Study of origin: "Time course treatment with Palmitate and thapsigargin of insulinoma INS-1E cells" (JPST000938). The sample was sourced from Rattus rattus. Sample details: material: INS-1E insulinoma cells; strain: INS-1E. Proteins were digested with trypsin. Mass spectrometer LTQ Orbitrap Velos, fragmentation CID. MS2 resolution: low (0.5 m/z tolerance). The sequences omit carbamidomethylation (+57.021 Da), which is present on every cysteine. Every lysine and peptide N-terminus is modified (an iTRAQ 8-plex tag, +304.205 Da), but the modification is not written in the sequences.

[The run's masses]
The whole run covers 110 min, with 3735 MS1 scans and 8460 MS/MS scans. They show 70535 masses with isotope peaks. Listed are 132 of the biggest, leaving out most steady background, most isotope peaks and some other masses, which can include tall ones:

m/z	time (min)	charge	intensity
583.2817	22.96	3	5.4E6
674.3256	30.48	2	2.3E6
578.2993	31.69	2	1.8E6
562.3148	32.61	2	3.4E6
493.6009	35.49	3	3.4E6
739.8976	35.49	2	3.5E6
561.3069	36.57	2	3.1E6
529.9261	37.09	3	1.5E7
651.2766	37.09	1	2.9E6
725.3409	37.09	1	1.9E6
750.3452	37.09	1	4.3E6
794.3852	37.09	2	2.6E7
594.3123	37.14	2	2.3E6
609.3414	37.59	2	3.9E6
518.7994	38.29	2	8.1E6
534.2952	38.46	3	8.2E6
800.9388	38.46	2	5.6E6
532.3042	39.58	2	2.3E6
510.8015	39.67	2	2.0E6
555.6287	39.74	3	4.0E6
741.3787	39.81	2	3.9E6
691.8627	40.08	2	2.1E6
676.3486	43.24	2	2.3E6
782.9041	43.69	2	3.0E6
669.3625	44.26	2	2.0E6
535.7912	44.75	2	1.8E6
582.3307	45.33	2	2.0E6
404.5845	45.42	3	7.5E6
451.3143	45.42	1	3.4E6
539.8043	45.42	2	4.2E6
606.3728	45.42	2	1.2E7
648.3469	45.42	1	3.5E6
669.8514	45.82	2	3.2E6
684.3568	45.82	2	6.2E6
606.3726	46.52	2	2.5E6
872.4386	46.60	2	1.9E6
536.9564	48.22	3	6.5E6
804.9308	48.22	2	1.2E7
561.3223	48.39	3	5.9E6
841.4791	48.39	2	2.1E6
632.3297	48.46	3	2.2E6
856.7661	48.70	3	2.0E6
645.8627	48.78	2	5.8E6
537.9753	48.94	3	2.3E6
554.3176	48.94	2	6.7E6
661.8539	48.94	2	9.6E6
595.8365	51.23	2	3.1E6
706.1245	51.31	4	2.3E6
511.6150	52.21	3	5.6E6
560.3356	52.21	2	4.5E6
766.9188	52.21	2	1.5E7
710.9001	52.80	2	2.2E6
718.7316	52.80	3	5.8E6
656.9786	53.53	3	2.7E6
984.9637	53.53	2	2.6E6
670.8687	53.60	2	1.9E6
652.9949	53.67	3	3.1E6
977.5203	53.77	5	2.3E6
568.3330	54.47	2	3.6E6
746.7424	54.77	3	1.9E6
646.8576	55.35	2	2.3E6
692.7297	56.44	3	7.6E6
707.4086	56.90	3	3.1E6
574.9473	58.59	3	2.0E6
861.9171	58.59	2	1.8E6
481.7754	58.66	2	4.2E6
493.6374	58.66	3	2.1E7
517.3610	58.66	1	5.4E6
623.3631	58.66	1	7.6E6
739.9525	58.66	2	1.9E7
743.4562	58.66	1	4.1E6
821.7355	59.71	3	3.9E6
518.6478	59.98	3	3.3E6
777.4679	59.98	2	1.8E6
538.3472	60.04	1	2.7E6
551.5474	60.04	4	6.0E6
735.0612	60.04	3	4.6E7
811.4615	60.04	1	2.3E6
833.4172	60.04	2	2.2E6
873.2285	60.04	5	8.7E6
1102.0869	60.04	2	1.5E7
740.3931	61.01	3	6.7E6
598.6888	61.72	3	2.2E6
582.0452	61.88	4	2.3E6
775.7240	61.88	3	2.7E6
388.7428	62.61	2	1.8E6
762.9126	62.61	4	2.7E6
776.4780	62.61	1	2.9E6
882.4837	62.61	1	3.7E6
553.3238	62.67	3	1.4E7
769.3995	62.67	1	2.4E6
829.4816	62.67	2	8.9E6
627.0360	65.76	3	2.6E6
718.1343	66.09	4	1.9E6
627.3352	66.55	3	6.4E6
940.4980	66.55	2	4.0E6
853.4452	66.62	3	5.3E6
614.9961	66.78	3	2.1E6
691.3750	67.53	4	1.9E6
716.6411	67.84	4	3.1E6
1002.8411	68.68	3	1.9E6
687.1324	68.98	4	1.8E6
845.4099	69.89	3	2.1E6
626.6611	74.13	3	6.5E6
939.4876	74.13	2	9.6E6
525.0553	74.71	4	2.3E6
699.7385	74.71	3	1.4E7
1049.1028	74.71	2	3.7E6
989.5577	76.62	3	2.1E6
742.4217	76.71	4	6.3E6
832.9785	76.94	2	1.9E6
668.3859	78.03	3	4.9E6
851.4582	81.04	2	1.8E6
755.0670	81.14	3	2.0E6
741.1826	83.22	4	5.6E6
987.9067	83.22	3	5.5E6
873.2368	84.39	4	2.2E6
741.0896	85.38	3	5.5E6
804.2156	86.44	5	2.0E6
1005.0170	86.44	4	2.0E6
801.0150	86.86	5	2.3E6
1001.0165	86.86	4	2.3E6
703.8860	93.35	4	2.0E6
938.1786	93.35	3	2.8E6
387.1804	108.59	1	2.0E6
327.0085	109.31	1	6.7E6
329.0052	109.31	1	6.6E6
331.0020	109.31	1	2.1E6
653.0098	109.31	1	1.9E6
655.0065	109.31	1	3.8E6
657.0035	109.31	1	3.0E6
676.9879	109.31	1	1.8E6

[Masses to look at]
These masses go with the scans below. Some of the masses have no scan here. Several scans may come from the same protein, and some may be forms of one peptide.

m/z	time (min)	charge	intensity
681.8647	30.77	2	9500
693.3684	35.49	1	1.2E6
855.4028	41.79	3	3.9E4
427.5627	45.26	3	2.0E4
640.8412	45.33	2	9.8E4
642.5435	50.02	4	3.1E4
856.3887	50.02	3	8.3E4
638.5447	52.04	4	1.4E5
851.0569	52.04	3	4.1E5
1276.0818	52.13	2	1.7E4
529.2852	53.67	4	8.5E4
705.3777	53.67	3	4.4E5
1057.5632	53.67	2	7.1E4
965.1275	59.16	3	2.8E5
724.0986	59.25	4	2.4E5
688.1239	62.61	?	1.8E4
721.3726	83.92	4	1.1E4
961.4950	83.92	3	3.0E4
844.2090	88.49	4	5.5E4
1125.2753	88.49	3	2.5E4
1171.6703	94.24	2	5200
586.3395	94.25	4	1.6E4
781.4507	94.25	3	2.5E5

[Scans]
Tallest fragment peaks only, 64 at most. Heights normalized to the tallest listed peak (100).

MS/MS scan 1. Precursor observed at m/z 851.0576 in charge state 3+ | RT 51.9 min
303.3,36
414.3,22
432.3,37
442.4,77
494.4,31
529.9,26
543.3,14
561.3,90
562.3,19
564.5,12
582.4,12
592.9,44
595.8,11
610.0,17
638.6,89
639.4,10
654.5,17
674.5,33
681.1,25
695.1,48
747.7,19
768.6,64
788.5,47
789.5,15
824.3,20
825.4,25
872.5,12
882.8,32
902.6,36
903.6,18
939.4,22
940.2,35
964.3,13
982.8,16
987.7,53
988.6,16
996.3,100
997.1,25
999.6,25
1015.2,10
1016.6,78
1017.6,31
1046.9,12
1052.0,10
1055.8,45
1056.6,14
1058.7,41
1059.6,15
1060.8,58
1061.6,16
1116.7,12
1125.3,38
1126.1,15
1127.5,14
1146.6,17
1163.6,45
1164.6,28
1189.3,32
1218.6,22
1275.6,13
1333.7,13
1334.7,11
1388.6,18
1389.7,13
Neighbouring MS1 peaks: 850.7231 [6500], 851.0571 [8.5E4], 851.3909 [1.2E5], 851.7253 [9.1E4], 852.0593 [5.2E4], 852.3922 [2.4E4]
Candidates, best first:
1) HPDFADACGLM(+15.99)NNNIEEQR | 99%
Protein: Dynamin-1-like protein (Dnm1l, O35303, Rattus norvegicus)
Peak identities: 303.3: y2 | 432.3: y3 | 561.3: y4 | 674.5: y5 | 788.5: y6 | 902.6: y7 | 1016.6: y8 | 1163.6: y9 | 582.4: y9^2+ | 1333.7: y11 | 747.7: y12^2+ | 1055.8: y18^2+ | 442.4: b1 | 654.5: b3 | 872.5: b5 | 987.7: b6 | 494.4: b6^2+ | 1058.7: b7 | 529.9: b7^2+ | 1218.6: b8 | 610.0: b8^2+ | 1275.6: b9 | 638.6: b9^2+ | 695.1: b10^2+ | 768.6: b11^2+ | 825.4: b12^2+ | 882.8: b13^2+ | 939.4: b14^2+ | 996.3: b15^2+ | 1060.8: b16^2+ | 1125.3: b17^2+ | 1189.3: b18^2+ | 543.3: y4-H2O | 999.6: y8-NH3 | 1146.6: y9-NH3 | 414.3: a1 or y3-H2O | 562.3: y4 M+1 | 789.5: y6 M+1 | 903.6: y7 M+1 | 988.6: b6 M+1 | 1017.6: y8 M+1 | 1059.6: b7 M+1 | 1164.6: y9 M+1 | 1334.7: y11 M+1

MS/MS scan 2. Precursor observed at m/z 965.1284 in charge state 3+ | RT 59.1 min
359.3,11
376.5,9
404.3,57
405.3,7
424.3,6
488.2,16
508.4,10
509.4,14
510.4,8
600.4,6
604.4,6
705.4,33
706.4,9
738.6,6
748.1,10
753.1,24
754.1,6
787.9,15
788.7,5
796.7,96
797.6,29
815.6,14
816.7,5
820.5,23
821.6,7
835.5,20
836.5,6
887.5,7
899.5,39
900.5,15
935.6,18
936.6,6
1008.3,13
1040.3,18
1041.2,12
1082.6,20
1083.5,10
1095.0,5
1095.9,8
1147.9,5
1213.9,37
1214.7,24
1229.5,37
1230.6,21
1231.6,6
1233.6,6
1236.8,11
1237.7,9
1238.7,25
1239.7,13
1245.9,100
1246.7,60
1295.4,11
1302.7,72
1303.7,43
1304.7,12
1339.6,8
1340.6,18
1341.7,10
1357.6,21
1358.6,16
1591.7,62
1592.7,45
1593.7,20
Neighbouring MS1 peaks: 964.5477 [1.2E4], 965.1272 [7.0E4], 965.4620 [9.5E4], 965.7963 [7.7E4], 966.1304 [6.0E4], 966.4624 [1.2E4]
Candidates, best first:
1) VPVSQPGM(+15.99)ADPHQFFDDTSSAPSR | 99%
Protein: Protein YIF1B (Yif1b, Q6PEC3, Rattus norvegicus)
Peak identities: 359.3: y3 | 604.4: y6 | 705.4: y7 | 820.5: y8 | 935.6: y9 | 1082.6: y10 | 1229.5: y11 | 1357.6: y12 | 748.1: y13^2+ | 1591.7: y14 | 796.7: y14^2+ | 1040.3: y19^2+ | 1147.9: y21^2+ | 1245.9: y23^2+ | 404.3: b1 | 600.4: b3 | 815.6: b5 | 1302.7: b10 | 1339.6: y12-H2O | 1340.6: y12-NH3 | 1236.8: y23-H2O^2+ | 405.3: b1 M+1 | 706.4: y7 M+1 | 816.7: b5 M+1 | 821.6: y8 M+1 | 936.6: y9 M+1 | 1083.5: y10 M+1 | 1230.6: y11 M+1 | 1303.7: b10 M+1 | 1341.7: y12-NH3 M+1 | 1358.6: y12 M+1 | 1592.7: y14 M+1

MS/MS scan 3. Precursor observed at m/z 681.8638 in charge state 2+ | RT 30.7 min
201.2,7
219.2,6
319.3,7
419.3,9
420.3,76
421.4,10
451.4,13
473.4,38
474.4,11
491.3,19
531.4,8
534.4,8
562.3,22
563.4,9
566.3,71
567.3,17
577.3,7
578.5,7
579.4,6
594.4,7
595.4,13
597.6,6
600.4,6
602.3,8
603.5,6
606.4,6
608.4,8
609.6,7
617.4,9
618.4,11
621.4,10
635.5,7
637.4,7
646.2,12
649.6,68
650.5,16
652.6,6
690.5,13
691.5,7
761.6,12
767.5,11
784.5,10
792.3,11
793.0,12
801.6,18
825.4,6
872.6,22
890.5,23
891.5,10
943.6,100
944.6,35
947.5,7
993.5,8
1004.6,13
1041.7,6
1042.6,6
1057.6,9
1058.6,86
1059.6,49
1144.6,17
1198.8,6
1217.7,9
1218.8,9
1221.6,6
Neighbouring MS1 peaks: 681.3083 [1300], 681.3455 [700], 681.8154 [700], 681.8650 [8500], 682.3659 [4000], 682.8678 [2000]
Candidates, best first:
1) DAAQAEGGLAR | 99%
Protein: MMR_HSR1 domain containing protein RGD1359460, isoform CRA_a (Noa1, A6JCV1, Rattus norvegicus)
Peak identities: 473.4: y5 | 602.3: y6 | 801.6: y8 | 872.6: y9 | 943.6: y10 | 420.3: b1 | 491.3: b2 | 562.3: b3 | 690.5: b4 | 761.6: b5 | 890.5: b6 | 947.5: b7 | 1004.6: b8 | 784.5: y8-NH3 | 534.4: a3 | 421.4: b1 M+1 | 474.4: y5 M+1 | 563.4: b3 M+1 | 691.5: b4 M+1 | 891.5: b6 M+1 | 944.6: y10 M+1

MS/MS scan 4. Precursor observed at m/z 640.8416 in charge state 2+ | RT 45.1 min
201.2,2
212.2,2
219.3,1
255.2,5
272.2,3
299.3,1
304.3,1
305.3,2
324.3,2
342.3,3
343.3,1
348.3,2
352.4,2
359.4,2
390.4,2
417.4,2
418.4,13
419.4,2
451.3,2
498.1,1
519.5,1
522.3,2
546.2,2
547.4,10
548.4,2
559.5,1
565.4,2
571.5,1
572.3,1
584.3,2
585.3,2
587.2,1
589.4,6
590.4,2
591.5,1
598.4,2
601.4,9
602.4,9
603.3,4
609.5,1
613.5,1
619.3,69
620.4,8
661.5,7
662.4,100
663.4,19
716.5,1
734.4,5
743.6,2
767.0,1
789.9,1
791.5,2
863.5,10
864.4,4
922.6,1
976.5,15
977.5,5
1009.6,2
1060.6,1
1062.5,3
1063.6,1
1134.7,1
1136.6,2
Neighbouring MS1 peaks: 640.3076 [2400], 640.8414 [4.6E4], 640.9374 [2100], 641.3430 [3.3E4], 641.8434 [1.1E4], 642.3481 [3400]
Candidates, best first:
1) IEDPYSPR | 99%
Protein: Laminin subunit beta-1 (Lamb1, A0A8I5ZQ25, Rattus norvegicus)
Peak identities: 272.2: y2 | 619.3: y5 | 734.4: y6 | 863.5: y7 | 418.4: b1 | 547.4: b2 | 662.4: b3 | 255.2: y2-NH3 | 342.3: y3-NH3 | 601.4: y5-H2O | 602.4: y5-NH3 | 390.4: a1 | 419.4: b1 M+1 | 548.4: b2 M+1 | 603.3: y5-NH3 M+1 | 620.4: y5 M+1 | 663.4: b3 M+1 | 864.4: y7 M+1

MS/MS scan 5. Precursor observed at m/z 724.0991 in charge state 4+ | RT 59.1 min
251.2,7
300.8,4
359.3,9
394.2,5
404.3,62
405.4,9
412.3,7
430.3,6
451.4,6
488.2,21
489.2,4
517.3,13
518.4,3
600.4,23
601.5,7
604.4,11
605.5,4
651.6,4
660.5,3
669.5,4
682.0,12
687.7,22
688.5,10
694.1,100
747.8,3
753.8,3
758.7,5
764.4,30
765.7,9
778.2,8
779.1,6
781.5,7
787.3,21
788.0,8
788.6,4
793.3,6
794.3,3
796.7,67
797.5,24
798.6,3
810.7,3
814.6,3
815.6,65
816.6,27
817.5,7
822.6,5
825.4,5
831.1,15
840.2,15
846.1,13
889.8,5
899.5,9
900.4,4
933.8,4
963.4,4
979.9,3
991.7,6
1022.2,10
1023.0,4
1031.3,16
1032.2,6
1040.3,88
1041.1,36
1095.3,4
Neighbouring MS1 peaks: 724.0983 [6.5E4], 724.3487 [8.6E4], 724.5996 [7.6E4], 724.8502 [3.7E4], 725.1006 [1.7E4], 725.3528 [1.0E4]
The same neutral mass as scan 2, in a different charge state and at about the same time. Recurring here: scan 2's b1, b3, b5, y3, y6, y13^2+, y14^2+ and y19^2+.
Candidates, best first:
1) VPVSQPGM(+15.99)ADPHQFFDDTSSAPSR | 99%
Protein: Protein YIF1B (Yif1b, Q6PEC3, Rattus norvegicus)
Peak identities: 359.3: y3 | 430.3: y4 | 517.3: y5 | 604.4: y6 | 747.8: y13^2+ | 796.7: y14^2+ | 991.7: y18^2+ | 1040.3: y19^2+ | 694.1: y19^3+ | 765.7: y21^3+ | 831.1: y23^3+ | 404.3: b1 | 600.4: b3 | 815.6: b5 | 412.3: y4-H2O | 669.5: b4-H2O | 405.4: b1 M+1 | 518.4: y5 M+1 | 601.5: b3 M+1 | 605.5: y6 M+1 | 816.6: b5 M+1

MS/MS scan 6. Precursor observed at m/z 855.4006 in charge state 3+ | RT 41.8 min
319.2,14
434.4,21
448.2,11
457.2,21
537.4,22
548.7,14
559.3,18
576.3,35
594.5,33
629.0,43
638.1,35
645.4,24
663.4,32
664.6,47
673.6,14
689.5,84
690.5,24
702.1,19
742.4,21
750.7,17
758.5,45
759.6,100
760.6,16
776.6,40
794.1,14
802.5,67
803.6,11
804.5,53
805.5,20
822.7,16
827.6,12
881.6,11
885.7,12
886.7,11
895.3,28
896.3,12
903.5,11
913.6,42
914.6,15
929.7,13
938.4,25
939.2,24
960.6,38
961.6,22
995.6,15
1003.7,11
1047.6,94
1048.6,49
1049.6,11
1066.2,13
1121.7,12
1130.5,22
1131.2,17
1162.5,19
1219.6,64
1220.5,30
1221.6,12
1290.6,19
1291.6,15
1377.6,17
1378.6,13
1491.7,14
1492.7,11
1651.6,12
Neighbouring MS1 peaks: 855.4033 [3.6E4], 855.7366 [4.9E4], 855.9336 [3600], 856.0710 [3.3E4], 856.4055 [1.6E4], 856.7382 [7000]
Candidates, best first:
1) EAASIHCNSAGDSGVDLQEGSR | 99%
Protein: Transforming, acidic coiled-coil containing protein 1 (Tacc1, A0ABK0LGK2, Rattus norvegicus)
Peak identities: 319.2: y3 | 448.2: y4 | 576.3: y5 | 689.5: y6 | 804.5: y7 | 903.5: y8 | 960.6: y9 | 1047.6: y10 | 1162.5: y11 | 1219.6: y12 | 1290.6: y13 | 1377.6: y14 | 1491.7: y15 | 895.3: y17^2+ | 1066.2: y21^2+ | 434.4: b1 | 663.4: b4 | 776.6: b5 | 913.6: b6 | 537.4: b7^2+ | 594.5: b8^2+ | 638.1: b9^2+ | 673.6: b10^2+ | 702.1: b11^2+ | 759.6: b12^2+ | 938.4: b16^2+ | 559.3: y5-NH3 | 645.4: b4-H2O | 758.5: b5-H2O | 794.1: b13-H2O^2+ | 822.7: b14-H2O^2+ | 929.7: b16-H2O^2+ | 690.5: y6 M+1 | 805.5: y7 M+1 | 914.6: b6 M+1 | 961.6: y9 M+1 | 1048.6: y10 M+1 | 1220.5: y12 M+1 | 1291.6: y13 M+1 | 1378.6: y14 M+1 | 1492.7: y15 M+1

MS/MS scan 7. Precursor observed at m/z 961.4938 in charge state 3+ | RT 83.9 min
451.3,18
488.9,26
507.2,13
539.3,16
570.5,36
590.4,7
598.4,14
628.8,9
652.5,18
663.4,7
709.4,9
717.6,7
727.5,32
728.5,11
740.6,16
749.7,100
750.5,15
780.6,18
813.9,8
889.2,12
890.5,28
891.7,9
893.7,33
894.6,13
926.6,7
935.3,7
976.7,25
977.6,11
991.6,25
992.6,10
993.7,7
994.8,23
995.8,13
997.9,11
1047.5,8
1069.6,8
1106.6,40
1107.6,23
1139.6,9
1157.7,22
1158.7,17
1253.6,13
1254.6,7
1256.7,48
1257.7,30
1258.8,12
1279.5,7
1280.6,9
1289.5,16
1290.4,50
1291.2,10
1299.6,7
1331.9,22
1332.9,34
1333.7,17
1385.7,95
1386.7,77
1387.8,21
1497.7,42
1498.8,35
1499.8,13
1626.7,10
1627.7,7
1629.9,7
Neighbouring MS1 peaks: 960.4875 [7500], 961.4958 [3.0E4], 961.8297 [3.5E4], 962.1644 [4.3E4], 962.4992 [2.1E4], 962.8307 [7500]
Candidates, best first:
1) AYIQITYVEPFFDTYEM(+15.99)K | 99%
Protein: Dedicator of cytokinesis 7 (Dock7, A0A8I6ACL2, Rattus norvegicus)
Peak identities: 451.3: y1 | 598.4: y2 | 727.5: y3 | 890.5: y4 | 991.6: y5 | 1106.6: y6 | 1253.6: y7 | 1497.7: y9 | 749.7: y9^2+ | 1626.7: y10 | 813.9: y10^2+ | 539.3: b2 | 652.5: b3 | 780.6: b4 | 893.7: b5 | 994.8: b6 | 1157.7: b7 | 1256.7: b8 | 1385.7: b9 | 1629.9: b11 | 889.2: b12^2+ | 709.4: y3-H2O | 740.6: y9-H2O^2+ | 976.7: b6-H2O | 1139.6: b7-H2O | 1069.6: b15-H2O^2+ | 728.5: y3 M+1 | 891.7: y4 M+1 | 894.6: b5 M+1 | 992.6: y5 M+1 | 1107.6: y6 M+1 | 1158.7: b7 M+1 | 1254.6: y7 M+1 | 1257.7: b8 M+1 | 1386.7: b9 M+1 | 1498.8: y9 M+1 | 1627.7: y10 M+1

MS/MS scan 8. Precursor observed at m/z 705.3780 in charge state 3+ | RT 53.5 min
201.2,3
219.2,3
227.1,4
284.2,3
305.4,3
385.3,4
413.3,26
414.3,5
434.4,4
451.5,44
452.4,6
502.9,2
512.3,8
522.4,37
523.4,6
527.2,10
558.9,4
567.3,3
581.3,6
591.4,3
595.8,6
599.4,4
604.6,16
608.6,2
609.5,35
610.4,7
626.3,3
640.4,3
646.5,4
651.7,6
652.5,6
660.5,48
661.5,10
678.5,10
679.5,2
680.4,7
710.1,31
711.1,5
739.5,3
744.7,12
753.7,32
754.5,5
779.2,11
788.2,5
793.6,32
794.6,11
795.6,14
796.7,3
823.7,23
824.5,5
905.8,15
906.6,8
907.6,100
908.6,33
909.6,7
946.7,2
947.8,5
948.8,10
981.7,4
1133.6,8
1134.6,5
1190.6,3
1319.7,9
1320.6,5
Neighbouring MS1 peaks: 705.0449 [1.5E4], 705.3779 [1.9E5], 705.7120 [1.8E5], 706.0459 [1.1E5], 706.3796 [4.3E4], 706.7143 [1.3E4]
Candidates, best first:
1) EM(+15.99)VLNPEGEVSSAK | 99%
Protein: RNA-binding protein 12 (Rbm12, A0A9K3Y8G9, Rattus norvegicus)
Peak identities: 451.5: y1 | 522.4: y2 | 609.5: y3 | 305.4: y3^2+ | 795.6: y5 | 981.7: y7 | 604.6: y9^2+ | 581.3: b2 | 680.4: b3 | 793.6: b4 | 907.6: b5 | 1133.6: b7 | 567.3: b7^2+ | 1190.6: b8 | 1319.7: b9 | 660.5: b9^2+ | 710.1: b10^2+ | 753.7: b11^2+ | 591.4: y3-H2O | 678.5: y4-H2O | 744.7: b11-H2O^2+ | 823.7: b13-H2O^2+ | 452.4: y1 M+1 | 523.4: y2 M+1 | 610.4: y3 M+1 | 794.6: b4 M+1 | 796.7: y5 M+1 | 908.6: b5 M+1 | 1134.6: b7 M+1 | 1320.6: b9 M+1

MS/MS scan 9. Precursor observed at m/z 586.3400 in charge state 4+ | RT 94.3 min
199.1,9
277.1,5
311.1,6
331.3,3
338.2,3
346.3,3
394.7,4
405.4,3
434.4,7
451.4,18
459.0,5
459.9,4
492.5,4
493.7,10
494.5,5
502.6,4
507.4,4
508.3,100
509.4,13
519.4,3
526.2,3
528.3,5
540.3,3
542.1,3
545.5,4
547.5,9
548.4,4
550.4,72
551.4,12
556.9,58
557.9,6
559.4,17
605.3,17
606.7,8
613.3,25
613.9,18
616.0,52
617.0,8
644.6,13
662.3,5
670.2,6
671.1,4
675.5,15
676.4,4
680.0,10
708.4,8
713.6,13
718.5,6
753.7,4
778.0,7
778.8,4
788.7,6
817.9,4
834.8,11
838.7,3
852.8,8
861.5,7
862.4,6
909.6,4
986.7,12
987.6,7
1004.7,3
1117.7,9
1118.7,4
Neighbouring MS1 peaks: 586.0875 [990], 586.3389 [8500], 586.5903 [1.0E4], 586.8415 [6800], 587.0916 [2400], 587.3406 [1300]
Candidates, best first:
1) ELQLESLLGAFESLGK | 99%
Protein: Ecm29 proteasome adaptor and scaffold (Ecpas, A0A8I6A123, Rattus norvegicus)
Peak identities: 451.4: y1 | 508.3: y2 | 708.4: y4 | 556.9: y8^2+ | 613.3: y9^2+ | 670.2: y10^2+ | 713.6: y11^2+ | 778.0: y12^2+ | 834.8: y13^2+ | 547.5: b2 | 675.5: b3 | 788.7: b4 | 1004.7: b6 | 1117.7: b7 | 559.4: b7^2+ | 616.0: b8^2+ | 644.6: b9^2+ | 680.0: b10^2+ | 986.7: b6-H2O | 519.4: a2 | 509.4: y2 M+1 | 548.4: b2 M+1 | 676.4: b3 M+1 | 1118.7: b7 M+1

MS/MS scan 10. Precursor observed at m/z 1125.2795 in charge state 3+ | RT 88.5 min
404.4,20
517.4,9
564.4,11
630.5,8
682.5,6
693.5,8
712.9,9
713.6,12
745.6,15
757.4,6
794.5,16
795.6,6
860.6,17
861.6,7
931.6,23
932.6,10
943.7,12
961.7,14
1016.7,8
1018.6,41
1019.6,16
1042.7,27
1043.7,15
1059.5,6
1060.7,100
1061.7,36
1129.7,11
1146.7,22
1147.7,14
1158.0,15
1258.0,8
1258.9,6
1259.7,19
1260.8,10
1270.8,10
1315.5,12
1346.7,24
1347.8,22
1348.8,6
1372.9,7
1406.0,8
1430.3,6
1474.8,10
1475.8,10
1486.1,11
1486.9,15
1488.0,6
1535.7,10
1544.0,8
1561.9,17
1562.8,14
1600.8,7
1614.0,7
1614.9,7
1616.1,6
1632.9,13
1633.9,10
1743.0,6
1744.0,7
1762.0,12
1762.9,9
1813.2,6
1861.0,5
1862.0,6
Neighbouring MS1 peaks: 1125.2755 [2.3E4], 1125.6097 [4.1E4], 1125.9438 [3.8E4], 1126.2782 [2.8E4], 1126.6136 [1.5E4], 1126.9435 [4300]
Candidates, best first:
1) VLLDDTVPLTAAVEASQSLQSHTEYIIR | 99%
Protein: PX domain-containing protein kinase-like protein (Pxk, Q4FZZ1, Rattus norvegicus)
Peak identities: 564.4: y4 | 693.5: y5 | 794.5: y6 | 931.6: y7 | 1018.6: y8 | 1146.7: y9 | 1259.7: y10 | 1346.7: y11 | 1474.8: y12 | 1561.9: y13 | 1632.9: y14 | 1762.0: y15 | 1861.0: y16 | 1158.0: y21^2+ | 1258.0: y23^2+ | 1315.5: y24^2+ | 1372.9: y25^2+ | 1486.1: y27^2+ | 404.4: b1 | 517.4: b2 | 630.5: b3 | 745.6: b4 | 860.6: b5 | 961.7: b6 | 1060.7: b7 | 1270.8: b9 | 1813.2: b15 | 1406.0: b24^2+ | 1544.0: b26^2+ | 1600.8: b27^2+ | 1129.7: y9-NH3 | 943.7: b6-H2O | 1042.7: b7-H2O | 795.6: y6 M+1 | 861.6: b5 M+1 | 932.6: y7 M+1 | 1019.6: y8 M+1 | 1043.7: b7-H2O M+1 | 1061.7: b7 M+1 | 1147.7: y9 M+1 | 1260.8: y10 M+1 | 1347.8: y11 M+1 | 1475.8: y12 M+1 | 1562.8: y13 M+1 | 1633.9: y14 M+1 | 1762.9: y15 M+1 | 1862.0: y16 M+1

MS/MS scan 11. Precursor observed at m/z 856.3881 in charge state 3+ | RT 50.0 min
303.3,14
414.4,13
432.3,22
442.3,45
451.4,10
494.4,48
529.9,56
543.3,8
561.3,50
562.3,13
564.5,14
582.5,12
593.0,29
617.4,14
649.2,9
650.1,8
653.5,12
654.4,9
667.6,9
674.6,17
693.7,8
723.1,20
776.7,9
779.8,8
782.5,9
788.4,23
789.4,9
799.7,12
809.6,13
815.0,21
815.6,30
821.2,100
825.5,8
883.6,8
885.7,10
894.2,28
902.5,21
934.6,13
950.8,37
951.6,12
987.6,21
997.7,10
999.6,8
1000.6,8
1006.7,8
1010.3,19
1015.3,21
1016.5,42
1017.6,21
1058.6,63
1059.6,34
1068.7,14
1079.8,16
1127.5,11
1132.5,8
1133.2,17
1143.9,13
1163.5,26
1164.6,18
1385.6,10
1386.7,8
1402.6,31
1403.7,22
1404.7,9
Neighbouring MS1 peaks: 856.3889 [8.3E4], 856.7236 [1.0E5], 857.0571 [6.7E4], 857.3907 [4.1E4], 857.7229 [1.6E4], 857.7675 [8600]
Compared with scan 1, this peptide measures about 15.99 Da heavier. Recurring here: that scan's b7, b7^2+, y2, y3, y4, y6, y7 and y8. Shifted by that mass, divided by the ion's charge: scan 1's b11^2+ to 776.7, b16^2+ to 1068.7, b17^2+ to 1133.2.
Candidates, best first:
1) HPDFADACGLM(+31.99)NNNIEEQR | 85%
Protein: Dynamin-1-like protein (Dnm1l, O35303, Rattus norvegicus)
Peak identities: 303.3: y2 | 432.3: y3 | 561.3: y4 | 788.4: y6 | 902.5: y7 | 1016.5: y8 | 1015.3: y17^2+ | 442.3: b1 | 987.6: b6 | 494.4: b6^2+ | 1058.6: b7 | 529.9: b7^2+ | 776.7: b11^2+ | 1068.7: b16^2+ | 1133.2: b17^2+ | 543.3: y4-H2O | 999.6: y8-NH3 | 1006.7: y17-NH3^2+ | 414.4: a1 | 562.3: y4 M+1 | 789.4: y6 M+1 | 1017.6: y8 M+1 | 1059.6: b7 M+1

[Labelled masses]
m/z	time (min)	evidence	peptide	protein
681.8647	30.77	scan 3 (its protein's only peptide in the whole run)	DAAQAEGGLAR	Noa1 (rests on one peptide)
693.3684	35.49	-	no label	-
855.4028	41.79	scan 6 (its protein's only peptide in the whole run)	EAASIHCNSAGDSGVDLQEGSR	Tacc1 (rests on one peptide)
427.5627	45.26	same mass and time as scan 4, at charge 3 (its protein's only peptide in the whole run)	IEDPYSPR	Lamb1 (rests on one peptide)
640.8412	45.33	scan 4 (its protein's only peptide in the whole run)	IEDPYSPR	Lamb1 (rests on one peptide)
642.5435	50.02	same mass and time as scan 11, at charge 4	HPDFADACGLM(+31.99)NNNIEEQR	Dnm1l
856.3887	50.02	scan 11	HPDFADACGLM(+31.99)NNNIEEQR	Dnm1l
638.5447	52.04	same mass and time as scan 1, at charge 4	HPDFADACGLM(+15.99)NNNIEEQR	Dnm1l
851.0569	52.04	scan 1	HPDFADACGLM(+15.99)NNNIEEQR	Dnm1l
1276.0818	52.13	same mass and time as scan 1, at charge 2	HPDFADACGLM(+15.99)NNNIEEQR	Dnm1l
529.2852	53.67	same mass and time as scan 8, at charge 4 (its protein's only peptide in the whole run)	EM(+15.99)VLNPEGEVSSAK	Rbm12 (rests on one peptide)
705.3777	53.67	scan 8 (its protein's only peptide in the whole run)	EM(+15.99)VLNPEGEVSSAK	Rbm12 (rests on one peptide)
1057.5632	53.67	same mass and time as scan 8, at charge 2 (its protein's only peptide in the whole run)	EM(+15.99)VLNPEGEVSSAK	Rbm12 (rests on one peptide)
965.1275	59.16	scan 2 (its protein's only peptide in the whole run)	VPVSQPGM(+15.99)ADPHQFFDDTSSAPSR	Yif1b (rests on one peptide)
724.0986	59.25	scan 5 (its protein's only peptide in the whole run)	VPVSQPGM(+15.99)ADPHQFFDDTSSAPSR	Yif1b (rests on one peptide)
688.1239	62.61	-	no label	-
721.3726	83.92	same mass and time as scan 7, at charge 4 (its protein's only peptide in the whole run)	AYIQITYVEPFFDTYEM(+15.99)K	Dock7 (rests on one peptide)
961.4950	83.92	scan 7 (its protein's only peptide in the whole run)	AYIQITYVEPFFDTYEM(+15.99)K	Dock7 (rests on one peptide)
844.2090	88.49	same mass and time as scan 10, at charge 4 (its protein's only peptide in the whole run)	VLLDDTVPLTAAVEASQSLQSHTEYIIR	Pxk (rests on one peptide)
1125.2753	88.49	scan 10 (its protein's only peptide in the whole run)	VLLDDTVPLTAAVEASQSLQSHTEYIIR	Pxk (rests on one peptide)
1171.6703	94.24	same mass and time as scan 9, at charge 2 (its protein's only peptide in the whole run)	ELQLESLLGAFESLGK	Ecpas (rests on one peptide)
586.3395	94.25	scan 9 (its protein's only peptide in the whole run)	ELQLESLLGAFESLGK	Ecpas (rests on one peptide)
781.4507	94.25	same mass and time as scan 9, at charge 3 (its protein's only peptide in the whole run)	ELQLESLLGAFESLGK	Ecpas (rests on one peptide)